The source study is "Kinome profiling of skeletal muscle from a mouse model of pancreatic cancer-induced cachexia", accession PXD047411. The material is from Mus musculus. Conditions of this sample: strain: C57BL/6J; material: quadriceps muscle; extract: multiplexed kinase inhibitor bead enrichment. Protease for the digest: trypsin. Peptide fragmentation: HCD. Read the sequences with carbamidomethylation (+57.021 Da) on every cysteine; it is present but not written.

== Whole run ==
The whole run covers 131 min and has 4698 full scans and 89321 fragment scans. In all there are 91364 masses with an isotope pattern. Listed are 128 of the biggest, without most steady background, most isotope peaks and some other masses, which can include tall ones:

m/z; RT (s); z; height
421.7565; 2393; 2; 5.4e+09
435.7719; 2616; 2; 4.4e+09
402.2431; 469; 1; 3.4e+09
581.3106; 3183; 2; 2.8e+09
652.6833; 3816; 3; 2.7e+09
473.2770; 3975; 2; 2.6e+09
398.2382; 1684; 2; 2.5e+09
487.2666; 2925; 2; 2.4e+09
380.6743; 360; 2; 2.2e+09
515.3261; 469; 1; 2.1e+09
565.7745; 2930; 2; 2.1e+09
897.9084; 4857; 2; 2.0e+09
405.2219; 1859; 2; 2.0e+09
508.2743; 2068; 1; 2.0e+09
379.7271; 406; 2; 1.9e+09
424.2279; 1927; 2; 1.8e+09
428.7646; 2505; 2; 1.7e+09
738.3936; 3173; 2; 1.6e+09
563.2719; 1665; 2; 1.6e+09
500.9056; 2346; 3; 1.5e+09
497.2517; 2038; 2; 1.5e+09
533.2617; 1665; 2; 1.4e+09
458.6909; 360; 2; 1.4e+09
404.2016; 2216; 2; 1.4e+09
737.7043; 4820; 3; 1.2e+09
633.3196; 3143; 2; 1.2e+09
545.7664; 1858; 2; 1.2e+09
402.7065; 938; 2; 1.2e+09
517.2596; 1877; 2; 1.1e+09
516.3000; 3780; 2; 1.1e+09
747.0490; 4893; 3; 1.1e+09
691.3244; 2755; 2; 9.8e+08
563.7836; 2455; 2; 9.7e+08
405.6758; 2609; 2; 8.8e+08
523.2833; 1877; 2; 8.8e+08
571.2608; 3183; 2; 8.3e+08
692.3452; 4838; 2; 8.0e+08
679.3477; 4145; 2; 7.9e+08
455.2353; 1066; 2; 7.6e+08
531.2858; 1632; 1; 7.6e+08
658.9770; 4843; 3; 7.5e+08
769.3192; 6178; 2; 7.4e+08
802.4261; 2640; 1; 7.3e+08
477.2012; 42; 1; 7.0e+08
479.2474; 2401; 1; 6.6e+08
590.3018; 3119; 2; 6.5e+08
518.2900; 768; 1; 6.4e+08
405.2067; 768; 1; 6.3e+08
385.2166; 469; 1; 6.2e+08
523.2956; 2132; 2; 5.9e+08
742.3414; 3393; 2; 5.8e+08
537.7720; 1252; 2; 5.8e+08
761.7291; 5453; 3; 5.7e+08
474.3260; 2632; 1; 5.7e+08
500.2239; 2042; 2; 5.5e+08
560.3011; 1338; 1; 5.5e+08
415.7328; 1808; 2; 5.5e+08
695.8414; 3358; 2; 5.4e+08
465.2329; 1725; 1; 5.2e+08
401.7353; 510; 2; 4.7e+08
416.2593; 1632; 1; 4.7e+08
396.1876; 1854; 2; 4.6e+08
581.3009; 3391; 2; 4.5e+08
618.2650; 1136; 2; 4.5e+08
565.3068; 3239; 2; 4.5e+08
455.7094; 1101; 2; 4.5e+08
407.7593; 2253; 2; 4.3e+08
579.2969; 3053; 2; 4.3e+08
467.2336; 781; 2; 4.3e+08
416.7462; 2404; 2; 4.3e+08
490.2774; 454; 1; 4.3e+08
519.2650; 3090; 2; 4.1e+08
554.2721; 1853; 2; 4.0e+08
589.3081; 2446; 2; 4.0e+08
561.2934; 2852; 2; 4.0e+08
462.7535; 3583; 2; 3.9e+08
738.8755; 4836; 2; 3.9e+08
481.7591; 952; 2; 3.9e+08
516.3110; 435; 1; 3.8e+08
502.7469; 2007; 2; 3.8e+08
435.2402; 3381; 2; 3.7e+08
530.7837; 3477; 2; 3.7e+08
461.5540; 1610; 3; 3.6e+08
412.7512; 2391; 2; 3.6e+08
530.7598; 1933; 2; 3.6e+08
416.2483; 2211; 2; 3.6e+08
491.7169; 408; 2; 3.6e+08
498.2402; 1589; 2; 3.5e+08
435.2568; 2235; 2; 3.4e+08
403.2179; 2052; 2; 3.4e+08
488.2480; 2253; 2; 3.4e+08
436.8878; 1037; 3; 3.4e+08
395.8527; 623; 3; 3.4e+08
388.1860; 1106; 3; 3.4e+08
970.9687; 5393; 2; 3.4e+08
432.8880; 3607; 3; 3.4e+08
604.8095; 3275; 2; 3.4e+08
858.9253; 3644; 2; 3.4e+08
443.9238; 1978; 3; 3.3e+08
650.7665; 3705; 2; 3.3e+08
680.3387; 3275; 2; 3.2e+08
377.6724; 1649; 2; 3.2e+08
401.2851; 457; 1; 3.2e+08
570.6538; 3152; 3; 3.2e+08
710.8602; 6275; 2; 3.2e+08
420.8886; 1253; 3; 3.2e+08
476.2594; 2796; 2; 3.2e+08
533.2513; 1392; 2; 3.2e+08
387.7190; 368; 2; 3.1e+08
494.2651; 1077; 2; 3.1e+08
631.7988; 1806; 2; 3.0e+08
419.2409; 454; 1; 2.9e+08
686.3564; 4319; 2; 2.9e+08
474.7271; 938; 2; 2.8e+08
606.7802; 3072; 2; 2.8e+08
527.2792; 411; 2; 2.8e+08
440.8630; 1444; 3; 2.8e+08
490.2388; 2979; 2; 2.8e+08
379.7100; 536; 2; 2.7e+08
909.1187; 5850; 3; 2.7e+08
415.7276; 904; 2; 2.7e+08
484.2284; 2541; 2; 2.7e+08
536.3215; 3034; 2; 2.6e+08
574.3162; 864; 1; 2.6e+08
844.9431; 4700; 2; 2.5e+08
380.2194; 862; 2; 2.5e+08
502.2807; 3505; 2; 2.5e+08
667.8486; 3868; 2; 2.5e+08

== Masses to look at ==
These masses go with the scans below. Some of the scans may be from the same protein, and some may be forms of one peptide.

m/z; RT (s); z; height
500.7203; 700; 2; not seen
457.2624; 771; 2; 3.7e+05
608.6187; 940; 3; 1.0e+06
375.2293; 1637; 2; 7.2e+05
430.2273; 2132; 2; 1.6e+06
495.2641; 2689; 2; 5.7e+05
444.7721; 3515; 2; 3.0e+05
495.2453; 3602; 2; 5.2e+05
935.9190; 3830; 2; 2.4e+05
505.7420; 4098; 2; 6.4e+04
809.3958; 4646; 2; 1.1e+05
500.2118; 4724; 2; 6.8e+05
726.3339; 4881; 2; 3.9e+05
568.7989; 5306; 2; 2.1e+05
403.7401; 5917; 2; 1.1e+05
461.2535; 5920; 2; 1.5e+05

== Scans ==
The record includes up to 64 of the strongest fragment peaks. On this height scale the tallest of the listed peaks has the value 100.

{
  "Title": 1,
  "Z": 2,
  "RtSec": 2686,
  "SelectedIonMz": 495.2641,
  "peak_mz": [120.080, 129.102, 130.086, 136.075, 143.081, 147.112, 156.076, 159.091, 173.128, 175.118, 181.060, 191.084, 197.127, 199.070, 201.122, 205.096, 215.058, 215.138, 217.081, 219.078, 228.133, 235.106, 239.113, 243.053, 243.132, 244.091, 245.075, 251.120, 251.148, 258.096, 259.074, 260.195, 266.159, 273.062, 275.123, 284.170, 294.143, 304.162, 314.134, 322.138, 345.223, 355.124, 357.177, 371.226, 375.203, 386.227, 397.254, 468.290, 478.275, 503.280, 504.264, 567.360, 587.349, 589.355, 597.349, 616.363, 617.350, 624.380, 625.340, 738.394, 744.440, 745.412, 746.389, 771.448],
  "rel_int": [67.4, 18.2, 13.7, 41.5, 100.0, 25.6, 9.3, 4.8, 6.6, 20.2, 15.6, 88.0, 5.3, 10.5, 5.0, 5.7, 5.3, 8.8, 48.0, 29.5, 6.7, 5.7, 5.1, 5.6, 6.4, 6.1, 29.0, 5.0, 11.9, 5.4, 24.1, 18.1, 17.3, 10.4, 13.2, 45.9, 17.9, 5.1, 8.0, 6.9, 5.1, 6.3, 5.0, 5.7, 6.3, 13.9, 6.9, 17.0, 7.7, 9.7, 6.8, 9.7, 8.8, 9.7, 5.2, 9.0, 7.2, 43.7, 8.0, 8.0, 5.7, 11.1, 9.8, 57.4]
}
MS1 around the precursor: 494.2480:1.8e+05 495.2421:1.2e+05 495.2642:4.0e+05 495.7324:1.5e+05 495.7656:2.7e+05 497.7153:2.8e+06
Sequence: SMFGVAIHK (firm, 99%)
Protein: Kelch-like protein 41 (Klhl41, A2AUC9)
Explained peaks: 191.084: a2, 120.080: immonium F, 771.448: y7, 284.170: y2, 624.380: y6, 219.078: b2, 147.112: y1, 129.102: y1-H2O, 266.159: y2-H2O, 468.290: y4, 386.227: y7++, 130.086: y1-NH3, 567.360: y5, 397.254: y3, 228.133: int(GVA), 375.203: int(FGVA), 304.162: int(FGV)

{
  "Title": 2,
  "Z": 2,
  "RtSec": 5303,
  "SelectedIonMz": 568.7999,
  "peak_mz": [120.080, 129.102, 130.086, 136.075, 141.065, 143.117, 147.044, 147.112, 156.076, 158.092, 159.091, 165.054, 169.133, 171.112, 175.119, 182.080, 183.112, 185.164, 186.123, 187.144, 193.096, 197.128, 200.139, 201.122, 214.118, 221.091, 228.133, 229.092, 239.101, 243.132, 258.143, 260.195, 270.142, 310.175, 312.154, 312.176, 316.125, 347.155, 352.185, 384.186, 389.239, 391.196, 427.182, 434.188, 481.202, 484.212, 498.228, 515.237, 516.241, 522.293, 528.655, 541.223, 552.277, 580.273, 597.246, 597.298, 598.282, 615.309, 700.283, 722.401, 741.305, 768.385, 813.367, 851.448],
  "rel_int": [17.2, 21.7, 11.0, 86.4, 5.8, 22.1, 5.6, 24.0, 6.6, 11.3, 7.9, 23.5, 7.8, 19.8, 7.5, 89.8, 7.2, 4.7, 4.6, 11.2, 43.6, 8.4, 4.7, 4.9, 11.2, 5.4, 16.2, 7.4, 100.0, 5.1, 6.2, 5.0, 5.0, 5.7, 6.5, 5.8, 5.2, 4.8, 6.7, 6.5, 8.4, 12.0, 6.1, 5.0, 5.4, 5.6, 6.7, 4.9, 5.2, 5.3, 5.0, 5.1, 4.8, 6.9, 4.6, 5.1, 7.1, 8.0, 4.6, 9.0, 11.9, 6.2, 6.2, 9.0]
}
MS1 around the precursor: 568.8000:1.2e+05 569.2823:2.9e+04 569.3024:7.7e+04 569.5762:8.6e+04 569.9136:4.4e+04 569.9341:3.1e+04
Sequence: VNNSSLIGLGY (firm, 99%)
Protein: Non-selective voltage-gated ion channel VDAC1 (Vdac1, Q60932)
Explained peaks: 239.101: y2, 182.080: y1, 136.075: immonium Y, 143.117: int(IG-CO), 171.112: int(IG), 228.133: int(GLG), 391.196: y4-H2O, 214.118: b2, 722.401: y7, 615.309: b6, 229.092: int(NN), 183.112: int(SL-H2O), 598.282: b6-NH3, 352.185: y3, 768.385: b8-NH3, 484.212: b5-H2O, 221.091: y2-H2O, 522.293: y5, 316.125: int(NNS), 597.298: b6-H2O, 201.122: int(SL), 186.123: a2

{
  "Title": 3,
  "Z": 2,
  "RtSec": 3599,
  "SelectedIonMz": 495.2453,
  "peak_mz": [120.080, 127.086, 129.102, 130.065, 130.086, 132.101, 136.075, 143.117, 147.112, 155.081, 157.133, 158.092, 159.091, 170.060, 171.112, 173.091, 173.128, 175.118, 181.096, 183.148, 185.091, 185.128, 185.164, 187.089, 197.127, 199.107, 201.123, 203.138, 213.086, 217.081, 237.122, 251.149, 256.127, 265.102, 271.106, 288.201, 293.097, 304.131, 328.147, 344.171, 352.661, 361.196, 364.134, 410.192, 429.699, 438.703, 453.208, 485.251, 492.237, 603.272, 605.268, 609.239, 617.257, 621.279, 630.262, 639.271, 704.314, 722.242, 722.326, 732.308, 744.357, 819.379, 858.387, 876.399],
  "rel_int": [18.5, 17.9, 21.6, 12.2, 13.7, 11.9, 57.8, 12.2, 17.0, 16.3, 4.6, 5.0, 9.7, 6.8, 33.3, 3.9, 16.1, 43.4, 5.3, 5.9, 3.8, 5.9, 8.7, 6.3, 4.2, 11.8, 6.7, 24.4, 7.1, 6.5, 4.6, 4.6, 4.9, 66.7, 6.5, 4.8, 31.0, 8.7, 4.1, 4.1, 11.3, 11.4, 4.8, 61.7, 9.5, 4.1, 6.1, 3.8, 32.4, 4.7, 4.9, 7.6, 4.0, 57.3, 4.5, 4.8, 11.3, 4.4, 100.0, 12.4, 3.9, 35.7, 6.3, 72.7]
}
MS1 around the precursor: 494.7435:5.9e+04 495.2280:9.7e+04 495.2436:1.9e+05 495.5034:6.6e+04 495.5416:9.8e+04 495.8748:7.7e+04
Sequence: LGPTEMWR (firm, 99%)
Protein: Synemin (Synm, Q70IV5)
Explained peaks: 722.326: y5, 876.399: y7, 410.192: y6++, 621.279: y4, 175.118: y1, 819.379: y6, 171.112: b2, 492.237: y3, 127.086: int(GP-CO), 155.081: int(GP), 143.117: a2, 199.107: int(PT), 361.196: y2, 352.661: y5-H2O++, 704.314: y5-H2O, 159.091: immonium W, 429.699: y7-H2O++, 858.387: y7-H2O, 181.096: int(PT-H2O), 158.092: y1-NH3, 256.127: int(GPT), 603.272: y4-H2O, 438.703: y7++, 328.147: int(PTE), 344.171: y2-NH3

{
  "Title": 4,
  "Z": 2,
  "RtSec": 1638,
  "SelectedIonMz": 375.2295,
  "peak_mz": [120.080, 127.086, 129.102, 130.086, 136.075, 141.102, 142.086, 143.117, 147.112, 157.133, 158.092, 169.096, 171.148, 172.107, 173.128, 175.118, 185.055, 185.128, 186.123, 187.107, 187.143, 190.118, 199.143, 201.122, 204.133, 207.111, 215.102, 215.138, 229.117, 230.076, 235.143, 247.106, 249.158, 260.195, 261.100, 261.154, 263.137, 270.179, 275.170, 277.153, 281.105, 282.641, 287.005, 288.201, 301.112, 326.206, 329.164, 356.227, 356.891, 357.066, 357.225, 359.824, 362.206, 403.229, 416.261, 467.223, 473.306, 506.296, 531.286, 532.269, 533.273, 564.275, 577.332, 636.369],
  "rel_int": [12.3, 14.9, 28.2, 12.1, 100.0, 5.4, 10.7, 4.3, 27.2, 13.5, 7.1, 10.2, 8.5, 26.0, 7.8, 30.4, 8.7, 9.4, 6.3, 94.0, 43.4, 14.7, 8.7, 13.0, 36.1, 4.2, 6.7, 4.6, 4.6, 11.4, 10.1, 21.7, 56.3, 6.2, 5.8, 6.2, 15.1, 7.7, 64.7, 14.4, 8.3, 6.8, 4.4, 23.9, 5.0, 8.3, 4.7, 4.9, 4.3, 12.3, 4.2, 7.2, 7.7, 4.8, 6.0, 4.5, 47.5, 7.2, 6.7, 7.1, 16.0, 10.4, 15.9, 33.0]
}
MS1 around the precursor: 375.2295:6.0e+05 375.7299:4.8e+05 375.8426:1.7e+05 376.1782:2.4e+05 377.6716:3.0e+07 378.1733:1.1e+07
Sequence: IYVVAGK (fair, 75%)
Protein: Kelch-like protein 41 (Klhl41, A2AUC9), if the peptide is right
Explained peaks: 136.075: immonium Y, 187.107: y2-NH3, 275.170: y3, 249.158: a2, 473.306: y5, 204.133: y2, 636.369: y6, 129.102: y1-H2O, 147.112: y1, 263.137: int(YV), 277.153: b2, 130.086: y1-NH3, 235.143: int(YV-CO), 199.143: int(VV), 171.148: int(VV-CO), 362.206: int(YVV), 270.179: int(VVA), 186.123: y2-H2O, 356.227: y4-H2O

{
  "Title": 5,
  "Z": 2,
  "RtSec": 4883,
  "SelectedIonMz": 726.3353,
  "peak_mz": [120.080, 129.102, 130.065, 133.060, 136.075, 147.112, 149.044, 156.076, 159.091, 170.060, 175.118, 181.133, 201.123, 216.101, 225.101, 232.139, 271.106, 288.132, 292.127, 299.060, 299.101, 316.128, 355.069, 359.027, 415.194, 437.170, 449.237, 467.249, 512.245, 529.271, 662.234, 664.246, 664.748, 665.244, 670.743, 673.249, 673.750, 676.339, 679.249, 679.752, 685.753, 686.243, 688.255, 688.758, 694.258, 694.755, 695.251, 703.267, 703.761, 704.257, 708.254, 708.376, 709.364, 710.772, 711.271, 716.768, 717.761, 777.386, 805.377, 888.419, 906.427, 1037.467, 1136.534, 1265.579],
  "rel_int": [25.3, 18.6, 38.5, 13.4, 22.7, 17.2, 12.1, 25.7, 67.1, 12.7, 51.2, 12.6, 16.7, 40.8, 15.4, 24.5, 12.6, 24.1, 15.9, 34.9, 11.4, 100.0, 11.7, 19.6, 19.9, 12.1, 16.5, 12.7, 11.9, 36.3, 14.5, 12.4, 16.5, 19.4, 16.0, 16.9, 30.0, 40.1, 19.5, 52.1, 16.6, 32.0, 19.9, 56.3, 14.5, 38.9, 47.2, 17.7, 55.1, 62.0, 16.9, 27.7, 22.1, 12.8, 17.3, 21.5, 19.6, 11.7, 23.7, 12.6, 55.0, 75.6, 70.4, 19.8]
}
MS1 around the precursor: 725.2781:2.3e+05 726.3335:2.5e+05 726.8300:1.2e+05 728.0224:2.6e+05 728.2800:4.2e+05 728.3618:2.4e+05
Sequence: WEVMTEFPQER (firm, 99%)
Protein: Kelch-like protein 41 (Klhl41, A2AUC9)
Explained peaks: 316.128: b2, 1037.467: y8, 1136.534: y9, 159.091: immonium W, 906.427: y7, 175.118: y1, 676.339: y5, 529.271: y4, 120.080: immonium F, 288.132: a2, 805.377: y6, 415.194: b3, 1265.579: y10, 888.419: y7-H2O, 512.245: y4-NH3

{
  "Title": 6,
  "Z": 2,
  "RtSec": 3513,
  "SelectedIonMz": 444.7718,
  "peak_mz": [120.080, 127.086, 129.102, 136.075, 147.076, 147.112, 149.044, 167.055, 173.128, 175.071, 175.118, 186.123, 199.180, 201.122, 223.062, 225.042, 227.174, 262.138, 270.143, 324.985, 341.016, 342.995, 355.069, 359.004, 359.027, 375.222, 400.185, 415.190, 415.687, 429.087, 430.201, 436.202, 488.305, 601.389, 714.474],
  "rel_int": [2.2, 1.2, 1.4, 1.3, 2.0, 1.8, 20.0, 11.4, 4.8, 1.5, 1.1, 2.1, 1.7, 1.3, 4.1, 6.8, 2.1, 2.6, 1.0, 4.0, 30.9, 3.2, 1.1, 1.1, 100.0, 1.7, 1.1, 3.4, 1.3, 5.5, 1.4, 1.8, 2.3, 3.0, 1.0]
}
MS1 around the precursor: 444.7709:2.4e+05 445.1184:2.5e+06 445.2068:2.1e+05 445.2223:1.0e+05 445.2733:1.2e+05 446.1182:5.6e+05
Sequence: SSILLIDK (good, 90%)
Protein: Synaptopodin (Synpo, Q8CC35)
Explained peaks: 601.389: y5, 262.138: y2, 488.305: y4, 147.076: a2, 147.112: y1, 375.222: y3, 175.071: b2, 129.102: y1-H2O, 270.143: b3-H2O, 714.474: y6

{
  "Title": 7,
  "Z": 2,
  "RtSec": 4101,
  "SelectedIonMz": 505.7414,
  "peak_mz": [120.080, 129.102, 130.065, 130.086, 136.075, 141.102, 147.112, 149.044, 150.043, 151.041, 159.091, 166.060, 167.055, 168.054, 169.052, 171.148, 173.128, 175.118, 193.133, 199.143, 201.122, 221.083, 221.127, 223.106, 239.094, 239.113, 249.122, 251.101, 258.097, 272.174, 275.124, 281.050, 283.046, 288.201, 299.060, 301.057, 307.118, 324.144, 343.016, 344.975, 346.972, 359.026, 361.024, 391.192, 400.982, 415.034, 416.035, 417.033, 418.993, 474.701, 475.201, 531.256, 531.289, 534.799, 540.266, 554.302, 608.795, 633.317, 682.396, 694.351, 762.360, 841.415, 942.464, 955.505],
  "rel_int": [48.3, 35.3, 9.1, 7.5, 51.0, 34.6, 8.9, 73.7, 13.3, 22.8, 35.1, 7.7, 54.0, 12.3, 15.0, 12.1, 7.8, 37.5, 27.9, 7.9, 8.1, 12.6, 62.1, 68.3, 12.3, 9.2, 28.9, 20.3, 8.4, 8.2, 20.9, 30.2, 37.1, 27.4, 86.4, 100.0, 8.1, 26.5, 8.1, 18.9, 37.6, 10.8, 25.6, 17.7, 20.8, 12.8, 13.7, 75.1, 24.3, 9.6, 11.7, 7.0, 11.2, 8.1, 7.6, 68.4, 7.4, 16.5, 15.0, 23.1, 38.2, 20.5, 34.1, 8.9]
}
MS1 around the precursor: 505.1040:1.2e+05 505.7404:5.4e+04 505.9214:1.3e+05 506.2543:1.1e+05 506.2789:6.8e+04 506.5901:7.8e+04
Sequence: TFESEELR (good, 95%)
Protein: Coiled-coil domain containing 196 (Ccdc196, A0A1B0GRJ3)
Explained peaks: 221.127: a2, 120.080: immonium F, 762.360: y6, 175.118: y1, 249.122: b2, 288.201: y2, 633.317: y5

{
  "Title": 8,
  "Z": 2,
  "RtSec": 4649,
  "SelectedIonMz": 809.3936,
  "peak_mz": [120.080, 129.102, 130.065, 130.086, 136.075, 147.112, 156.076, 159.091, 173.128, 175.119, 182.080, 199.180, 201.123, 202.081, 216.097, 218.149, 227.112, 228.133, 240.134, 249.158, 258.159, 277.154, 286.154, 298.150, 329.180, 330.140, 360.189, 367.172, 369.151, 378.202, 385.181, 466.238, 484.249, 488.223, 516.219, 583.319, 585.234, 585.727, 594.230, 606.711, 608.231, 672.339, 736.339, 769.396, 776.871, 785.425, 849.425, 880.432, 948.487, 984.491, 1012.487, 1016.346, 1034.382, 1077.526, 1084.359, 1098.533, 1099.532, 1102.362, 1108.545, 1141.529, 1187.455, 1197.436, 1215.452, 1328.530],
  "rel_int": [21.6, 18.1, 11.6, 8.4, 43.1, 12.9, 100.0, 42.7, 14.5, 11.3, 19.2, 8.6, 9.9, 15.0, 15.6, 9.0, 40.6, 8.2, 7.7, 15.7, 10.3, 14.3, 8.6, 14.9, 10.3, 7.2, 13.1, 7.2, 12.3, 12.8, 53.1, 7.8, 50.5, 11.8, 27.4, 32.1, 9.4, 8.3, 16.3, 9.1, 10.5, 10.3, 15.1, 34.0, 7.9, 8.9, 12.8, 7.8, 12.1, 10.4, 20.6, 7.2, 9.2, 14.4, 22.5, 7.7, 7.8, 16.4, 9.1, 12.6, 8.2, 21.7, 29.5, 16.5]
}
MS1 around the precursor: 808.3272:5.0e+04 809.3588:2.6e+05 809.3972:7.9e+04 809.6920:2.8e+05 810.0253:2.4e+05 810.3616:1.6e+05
Sequence: none found

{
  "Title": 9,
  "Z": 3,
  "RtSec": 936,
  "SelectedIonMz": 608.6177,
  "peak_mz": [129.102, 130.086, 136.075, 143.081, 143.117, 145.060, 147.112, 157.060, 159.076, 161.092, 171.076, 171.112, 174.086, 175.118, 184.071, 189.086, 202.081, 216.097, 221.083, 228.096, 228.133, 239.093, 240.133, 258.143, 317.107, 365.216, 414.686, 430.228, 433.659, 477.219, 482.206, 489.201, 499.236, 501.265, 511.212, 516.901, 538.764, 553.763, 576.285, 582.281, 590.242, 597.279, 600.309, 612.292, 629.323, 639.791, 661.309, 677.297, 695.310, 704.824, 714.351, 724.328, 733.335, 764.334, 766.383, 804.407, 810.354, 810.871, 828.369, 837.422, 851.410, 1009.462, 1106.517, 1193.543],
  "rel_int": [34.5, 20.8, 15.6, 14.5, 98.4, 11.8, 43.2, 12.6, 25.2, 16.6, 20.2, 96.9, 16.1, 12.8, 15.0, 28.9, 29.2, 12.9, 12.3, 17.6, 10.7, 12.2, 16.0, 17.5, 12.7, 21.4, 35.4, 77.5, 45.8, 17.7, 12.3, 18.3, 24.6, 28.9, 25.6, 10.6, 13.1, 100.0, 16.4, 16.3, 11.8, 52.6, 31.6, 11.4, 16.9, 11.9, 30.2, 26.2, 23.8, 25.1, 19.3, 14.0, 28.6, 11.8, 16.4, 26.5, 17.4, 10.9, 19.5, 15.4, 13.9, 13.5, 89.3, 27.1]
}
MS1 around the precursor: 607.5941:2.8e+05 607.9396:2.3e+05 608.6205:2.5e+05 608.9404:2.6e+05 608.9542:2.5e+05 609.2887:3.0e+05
Sequence: VASTGSGASPGDAHQAPGEK (firm, 99%)
Protein: Synemin (Synm, Q70IV5)
Explained peaks: 553.763: y11++, 143.117: a2, 171.112: b2, 1106.517: y11, 430.228: y4, 597.279: y12++, 147.112: y1, 129.102: y1-H2O, 661.309: y14++, 202.081: int(GSG), 501.265: y5, 189.086: int(ST), 733.335: y16++, 1193.543: y12, 159.076: int(AS), 704.824: y15++, 130.086: y1-NH3, 171.076: int(ST-H2O), 258.143: b3, 629.323: y6, 161.092: int(ST-CO), 766.383: y7, 240.133: b3-H2O, 837.422: y8, 184.071: int(GSG-H2O), 724.328: y16-H2O++, 1009.462: y10, 216.097: int(SGA), 145.060: int(GS), 612.292: y6-NH3

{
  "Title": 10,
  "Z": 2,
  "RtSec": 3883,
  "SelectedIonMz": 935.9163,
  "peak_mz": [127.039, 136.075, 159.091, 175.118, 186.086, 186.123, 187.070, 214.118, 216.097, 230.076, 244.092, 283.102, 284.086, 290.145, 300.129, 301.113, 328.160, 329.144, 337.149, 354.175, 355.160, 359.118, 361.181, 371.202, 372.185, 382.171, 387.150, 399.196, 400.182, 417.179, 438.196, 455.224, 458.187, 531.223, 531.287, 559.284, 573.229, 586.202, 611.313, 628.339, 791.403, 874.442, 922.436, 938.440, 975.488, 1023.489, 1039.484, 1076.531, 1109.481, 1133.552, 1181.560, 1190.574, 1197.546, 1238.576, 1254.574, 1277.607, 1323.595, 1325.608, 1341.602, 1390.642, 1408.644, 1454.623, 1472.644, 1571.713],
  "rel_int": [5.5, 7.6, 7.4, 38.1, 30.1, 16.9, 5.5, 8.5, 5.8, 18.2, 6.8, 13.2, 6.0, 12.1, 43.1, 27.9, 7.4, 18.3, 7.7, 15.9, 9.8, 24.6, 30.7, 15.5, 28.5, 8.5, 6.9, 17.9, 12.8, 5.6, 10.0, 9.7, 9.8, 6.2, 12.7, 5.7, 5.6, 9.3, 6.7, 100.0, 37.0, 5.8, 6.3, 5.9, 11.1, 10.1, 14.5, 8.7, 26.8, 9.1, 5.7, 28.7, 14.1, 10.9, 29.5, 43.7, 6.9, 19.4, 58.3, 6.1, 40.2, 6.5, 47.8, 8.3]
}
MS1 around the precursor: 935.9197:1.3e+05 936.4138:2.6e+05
Sequence: not identified

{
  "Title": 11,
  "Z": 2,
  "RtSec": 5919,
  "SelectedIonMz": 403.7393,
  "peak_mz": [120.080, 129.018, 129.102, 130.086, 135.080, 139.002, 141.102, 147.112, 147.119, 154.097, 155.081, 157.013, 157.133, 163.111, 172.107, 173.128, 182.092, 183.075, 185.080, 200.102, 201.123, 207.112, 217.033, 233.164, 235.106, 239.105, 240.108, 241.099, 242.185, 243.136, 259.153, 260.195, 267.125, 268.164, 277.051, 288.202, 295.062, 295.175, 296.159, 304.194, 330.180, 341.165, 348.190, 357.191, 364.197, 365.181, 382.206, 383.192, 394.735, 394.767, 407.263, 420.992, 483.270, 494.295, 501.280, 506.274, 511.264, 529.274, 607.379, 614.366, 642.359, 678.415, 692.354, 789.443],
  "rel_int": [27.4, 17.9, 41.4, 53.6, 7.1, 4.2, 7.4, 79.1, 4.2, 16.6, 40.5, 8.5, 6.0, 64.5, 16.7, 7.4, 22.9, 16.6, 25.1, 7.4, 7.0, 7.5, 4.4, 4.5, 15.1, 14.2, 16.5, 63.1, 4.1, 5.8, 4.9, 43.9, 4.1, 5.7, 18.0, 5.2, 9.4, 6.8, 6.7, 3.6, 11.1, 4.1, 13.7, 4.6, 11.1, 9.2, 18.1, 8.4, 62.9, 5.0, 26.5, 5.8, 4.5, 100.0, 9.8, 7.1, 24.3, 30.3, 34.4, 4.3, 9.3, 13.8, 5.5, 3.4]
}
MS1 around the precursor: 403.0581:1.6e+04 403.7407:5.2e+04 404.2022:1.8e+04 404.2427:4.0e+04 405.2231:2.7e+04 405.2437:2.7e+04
Sequence: QALSFLK (firm, 99%)
Protein: ADP/ATP translocase 1 (Slc25a4, P48962)
Explained peaks: 494.295: y4, 147.112: y1, 394.735: p-H2O++, 130.086: y1-NH3, 260.195: y2, 129.102: y1-H2O, 607.379: y5, 529.274: b5-H2O, 120.080: immonium F, 407.263: y3, 182.092: b2-H2O, 382.206: b4-H2O, 172.107: a2, 183.075: b2-NH3, 235.106: int(SF), 678.415: y6, 348.190: int(LSF), 330.180: int(LSF-H2O), 642.359: b6-H2O, 383.192: b4-NH3, 207.112: int(SF-CO), 200.102: b2, 173.128: int(LS-CO), 201.123: int(LS), 295.175: b3-H2O, 296.159: b3-NH3, 242.185: y2-H2O, 304.194: y5++

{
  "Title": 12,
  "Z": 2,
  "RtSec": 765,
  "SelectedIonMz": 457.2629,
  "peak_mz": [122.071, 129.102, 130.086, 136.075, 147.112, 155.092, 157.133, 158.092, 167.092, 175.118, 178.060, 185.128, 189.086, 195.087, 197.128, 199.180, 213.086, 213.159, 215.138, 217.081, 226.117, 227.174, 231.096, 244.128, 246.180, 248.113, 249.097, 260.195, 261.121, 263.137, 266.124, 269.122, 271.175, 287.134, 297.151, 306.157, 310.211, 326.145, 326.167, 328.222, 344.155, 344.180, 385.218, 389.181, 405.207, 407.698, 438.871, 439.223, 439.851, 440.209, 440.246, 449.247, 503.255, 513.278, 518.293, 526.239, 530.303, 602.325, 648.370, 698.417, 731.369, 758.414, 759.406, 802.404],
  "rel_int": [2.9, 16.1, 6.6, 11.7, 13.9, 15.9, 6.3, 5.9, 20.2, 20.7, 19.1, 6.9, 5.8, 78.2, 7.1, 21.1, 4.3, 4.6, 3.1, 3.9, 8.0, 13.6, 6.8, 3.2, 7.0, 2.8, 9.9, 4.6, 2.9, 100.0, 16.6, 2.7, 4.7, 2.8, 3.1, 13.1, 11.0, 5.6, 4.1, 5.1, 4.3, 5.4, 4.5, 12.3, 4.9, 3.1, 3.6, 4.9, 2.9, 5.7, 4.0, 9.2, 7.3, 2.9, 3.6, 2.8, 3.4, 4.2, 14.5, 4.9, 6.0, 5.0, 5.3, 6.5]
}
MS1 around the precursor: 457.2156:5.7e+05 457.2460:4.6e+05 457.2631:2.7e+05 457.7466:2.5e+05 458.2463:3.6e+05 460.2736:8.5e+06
Sequence: unidentified

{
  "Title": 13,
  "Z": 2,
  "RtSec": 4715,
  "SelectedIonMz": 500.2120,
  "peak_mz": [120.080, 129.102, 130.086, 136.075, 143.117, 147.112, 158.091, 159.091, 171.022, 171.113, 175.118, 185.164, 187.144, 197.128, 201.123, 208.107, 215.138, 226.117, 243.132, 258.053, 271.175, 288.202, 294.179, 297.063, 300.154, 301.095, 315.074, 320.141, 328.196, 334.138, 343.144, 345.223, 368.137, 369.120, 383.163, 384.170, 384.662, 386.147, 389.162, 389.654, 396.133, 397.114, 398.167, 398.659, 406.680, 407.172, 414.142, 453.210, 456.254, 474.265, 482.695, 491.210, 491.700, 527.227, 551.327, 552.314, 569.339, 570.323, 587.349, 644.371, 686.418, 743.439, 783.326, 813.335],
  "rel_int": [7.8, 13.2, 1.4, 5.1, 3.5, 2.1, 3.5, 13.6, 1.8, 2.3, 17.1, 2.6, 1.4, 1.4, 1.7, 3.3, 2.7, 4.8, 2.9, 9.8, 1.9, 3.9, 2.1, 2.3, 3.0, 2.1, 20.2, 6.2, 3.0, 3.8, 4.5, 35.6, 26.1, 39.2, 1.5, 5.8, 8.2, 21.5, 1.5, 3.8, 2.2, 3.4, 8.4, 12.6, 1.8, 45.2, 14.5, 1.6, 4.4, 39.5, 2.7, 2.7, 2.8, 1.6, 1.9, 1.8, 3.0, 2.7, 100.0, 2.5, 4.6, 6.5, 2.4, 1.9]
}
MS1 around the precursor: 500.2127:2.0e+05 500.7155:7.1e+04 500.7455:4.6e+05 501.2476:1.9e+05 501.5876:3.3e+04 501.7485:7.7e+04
Sequence: unidentified

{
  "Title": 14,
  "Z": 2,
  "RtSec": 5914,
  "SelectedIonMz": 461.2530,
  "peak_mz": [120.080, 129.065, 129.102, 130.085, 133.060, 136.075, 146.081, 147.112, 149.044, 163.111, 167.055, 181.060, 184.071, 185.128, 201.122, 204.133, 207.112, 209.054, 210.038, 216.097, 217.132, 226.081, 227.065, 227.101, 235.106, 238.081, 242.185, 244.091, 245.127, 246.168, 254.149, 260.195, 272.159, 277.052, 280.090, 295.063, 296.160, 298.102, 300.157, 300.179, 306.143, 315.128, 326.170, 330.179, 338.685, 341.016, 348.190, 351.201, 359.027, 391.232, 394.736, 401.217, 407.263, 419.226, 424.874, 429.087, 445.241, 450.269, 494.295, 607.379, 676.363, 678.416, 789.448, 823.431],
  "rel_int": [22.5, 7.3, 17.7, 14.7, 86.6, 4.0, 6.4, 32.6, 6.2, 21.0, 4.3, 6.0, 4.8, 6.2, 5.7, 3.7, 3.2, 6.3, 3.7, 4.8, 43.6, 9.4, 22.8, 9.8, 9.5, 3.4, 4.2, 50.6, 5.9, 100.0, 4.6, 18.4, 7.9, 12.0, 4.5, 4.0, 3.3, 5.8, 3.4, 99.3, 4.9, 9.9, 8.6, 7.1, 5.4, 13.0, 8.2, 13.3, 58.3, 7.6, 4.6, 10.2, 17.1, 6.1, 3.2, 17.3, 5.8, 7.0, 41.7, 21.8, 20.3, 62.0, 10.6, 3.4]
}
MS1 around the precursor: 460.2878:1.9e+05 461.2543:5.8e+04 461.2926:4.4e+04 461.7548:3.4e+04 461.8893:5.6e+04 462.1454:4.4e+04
Relative to scan 11, the neutral mass is about 115.03 Da heavier. Shared peaks include that scan's y1, y2, y3, y4, y5 and y6. Moved by the same mass: scan 11's b2 to 315.128 (b3 here).
Sequence: DQALSFLK (firm, 99%)
Protein: ADP/ATP translocase 1 (Slc25a4, P48962)
Explained peaks: 678.416: y6, 244.091: b2, 494.295: y4, 147.112: y1, 227.065: b2-NH3, 120.080: immonium F, 607.379: y5, 260.195: y2, 129.102: y1-H2O, 407.263: y3, 130.085: y1-NH3, 789.448: y7-NH3, 315.128: b3, 226.081: b2-H2O, 348.190: int(LSF), 272.159: int(ALS), 330.179: int(LSF-H2O), 419.226: int(ALSF), 298.102: b3-NH3, 216.097: a2, 254.149: int(ALS-H2O), 394.736: y7-H2O++, 242.185: y2-H2O

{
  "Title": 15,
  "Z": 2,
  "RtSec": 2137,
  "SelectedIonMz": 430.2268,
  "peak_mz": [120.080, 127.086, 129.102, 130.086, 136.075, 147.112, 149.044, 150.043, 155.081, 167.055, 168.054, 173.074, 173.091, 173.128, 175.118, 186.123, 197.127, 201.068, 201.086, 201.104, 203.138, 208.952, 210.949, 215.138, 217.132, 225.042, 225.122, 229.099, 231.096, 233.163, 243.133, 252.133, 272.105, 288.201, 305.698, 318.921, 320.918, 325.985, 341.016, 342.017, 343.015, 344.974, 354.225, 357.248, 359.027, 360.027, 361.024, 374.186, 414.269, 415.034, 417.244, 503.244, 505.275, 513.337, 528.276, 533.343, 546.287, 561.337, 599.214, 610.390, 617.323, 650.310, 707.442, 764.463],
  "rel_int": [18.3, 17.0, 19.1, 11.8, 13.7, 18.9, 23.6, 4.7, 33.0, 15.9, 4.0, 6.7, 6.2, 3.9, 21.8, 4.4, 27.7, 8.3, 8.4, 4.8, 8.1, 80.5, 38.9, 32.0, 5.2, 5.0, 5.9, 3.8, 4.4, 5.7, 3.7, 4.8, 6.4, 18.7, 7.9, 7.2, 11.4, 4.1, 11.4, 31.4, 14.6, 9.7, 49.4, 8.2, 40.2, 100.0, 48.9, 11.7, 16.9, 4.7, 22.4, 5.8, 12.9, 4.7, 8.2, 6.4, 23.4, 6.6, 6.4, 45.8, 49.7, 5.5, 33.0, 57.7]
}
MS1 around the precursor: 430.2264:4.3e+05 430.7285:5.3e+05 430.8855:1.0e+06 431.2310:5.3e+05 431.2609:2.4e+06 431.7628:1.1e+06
Sequence: ELAEELR (firm, 98%)
Protein: Kelch-like protein 41 (Klhl41, A2AUC9)
Explained peaks: 617.323: y5, 215.138: a2, 546.287: y4, 417.244: y3, 175.118: y1, 288.201: y2, 528.276: y4-H2O, 225.122: b2-H2O, 243.133: b2

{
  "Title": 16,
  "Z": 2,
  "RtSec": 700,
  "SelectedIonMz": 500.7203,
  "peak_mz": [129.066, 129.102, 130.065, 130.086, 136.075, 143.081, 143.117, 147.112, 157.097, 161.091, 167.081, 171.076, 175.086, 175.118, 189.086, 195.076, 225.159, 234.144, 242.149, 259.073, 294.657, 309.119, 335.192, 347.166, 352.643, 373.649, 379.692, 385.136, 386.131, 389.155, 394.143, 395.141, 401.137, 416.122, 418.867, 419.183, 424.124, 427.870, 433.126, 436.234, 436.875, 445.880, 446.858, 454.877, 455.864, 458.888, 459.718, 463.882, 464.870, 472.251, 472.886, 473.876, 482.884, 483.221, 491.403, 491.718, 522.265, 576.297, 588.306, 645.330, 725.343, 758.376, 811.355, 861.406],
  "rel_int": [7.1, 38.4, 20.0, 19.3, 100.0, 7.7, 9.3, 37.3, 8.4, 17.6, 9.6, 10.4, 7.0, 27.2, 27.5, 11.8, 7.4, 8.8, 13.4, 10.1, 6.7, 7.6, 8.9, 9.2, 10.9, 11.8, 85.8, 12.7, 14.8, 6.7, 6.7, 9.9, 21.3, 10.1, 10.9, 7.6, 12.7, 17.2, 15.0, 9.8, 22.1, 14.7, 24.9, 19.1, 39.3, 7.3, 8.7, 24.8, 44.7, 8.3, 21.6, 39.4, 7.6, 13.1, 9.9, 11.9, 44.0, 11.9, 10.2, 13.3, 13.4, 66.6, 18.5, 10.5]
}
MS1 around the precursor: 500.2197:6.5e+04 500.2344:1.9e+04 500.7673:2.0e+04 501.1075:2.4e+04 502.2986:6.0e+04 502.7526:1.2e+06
Sequence: QM(+15.99)NFETSK (fair, 70%)
Protein: Non-selective voltage-gated ion channel VDAC1 (Vdac1, Q60932), if the peptide is right
Explained peaks: 129.102: y1-H2O, 147.112: y1, 130.086: y1-NH3, 725.343: y6, 491.718: p-H2O++, 259.073: b2-NH3, 335.192: y3, 234.144: y2

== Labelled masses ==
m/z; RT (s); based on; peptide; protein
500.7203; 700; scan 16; QM(+15.99)NFETSK (uncertain); Vdac1, if the peptide is right
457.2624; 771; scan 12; not assigned; -
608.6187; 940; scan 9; VASTGSGASPGDAHQAPGEK; Synm
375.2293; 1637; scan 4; IYVVAGK (uncertain); Klhl41, if the peptide is right
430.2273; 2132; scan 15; ELAEELR; Klhl41
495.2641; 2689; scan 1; SMFGVAIHK; Klhl41
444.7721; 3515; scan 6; SSILLIDK; Synpo
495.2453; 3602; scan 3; LGPTEMWR; Synm
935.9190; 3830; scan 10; not assigned; -
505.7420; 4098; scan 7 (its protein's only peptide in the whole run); TFESEELR; Ccdc196 (rests on one peptide)
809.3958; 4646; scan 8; not assigned; -
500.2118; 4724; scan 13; not assigned; -
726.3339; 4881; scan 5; WEVMTEFPQER; Klhl41
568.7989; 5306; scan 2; VNNSSLIGLGY; Vdac1
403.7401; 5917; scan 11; QALSFLK; Slc25a4
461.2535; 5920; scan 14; DQALSFLK; Slc25a4

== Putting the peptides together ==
- Scans 1, 5 and 15: 3 peptides of Kelch-like protein 41 (Klhl41, A2AUC9). These scans cover residues 6-12, 486-494 and 522-532 of its 606 residues. Scan 4 may belong here too.
- Scans 3 and 9: 2 peptides of Synemin (Synm, Q70IV5). These scans cover residues 1129-1136 and 1494-1513 of its 1561 residues.
- Scans 11 and 14: 2 peptides of ADP/ATP translocase 1 (Slc25a4, P48962). These scans cover residues 3-10 of its 298 residues.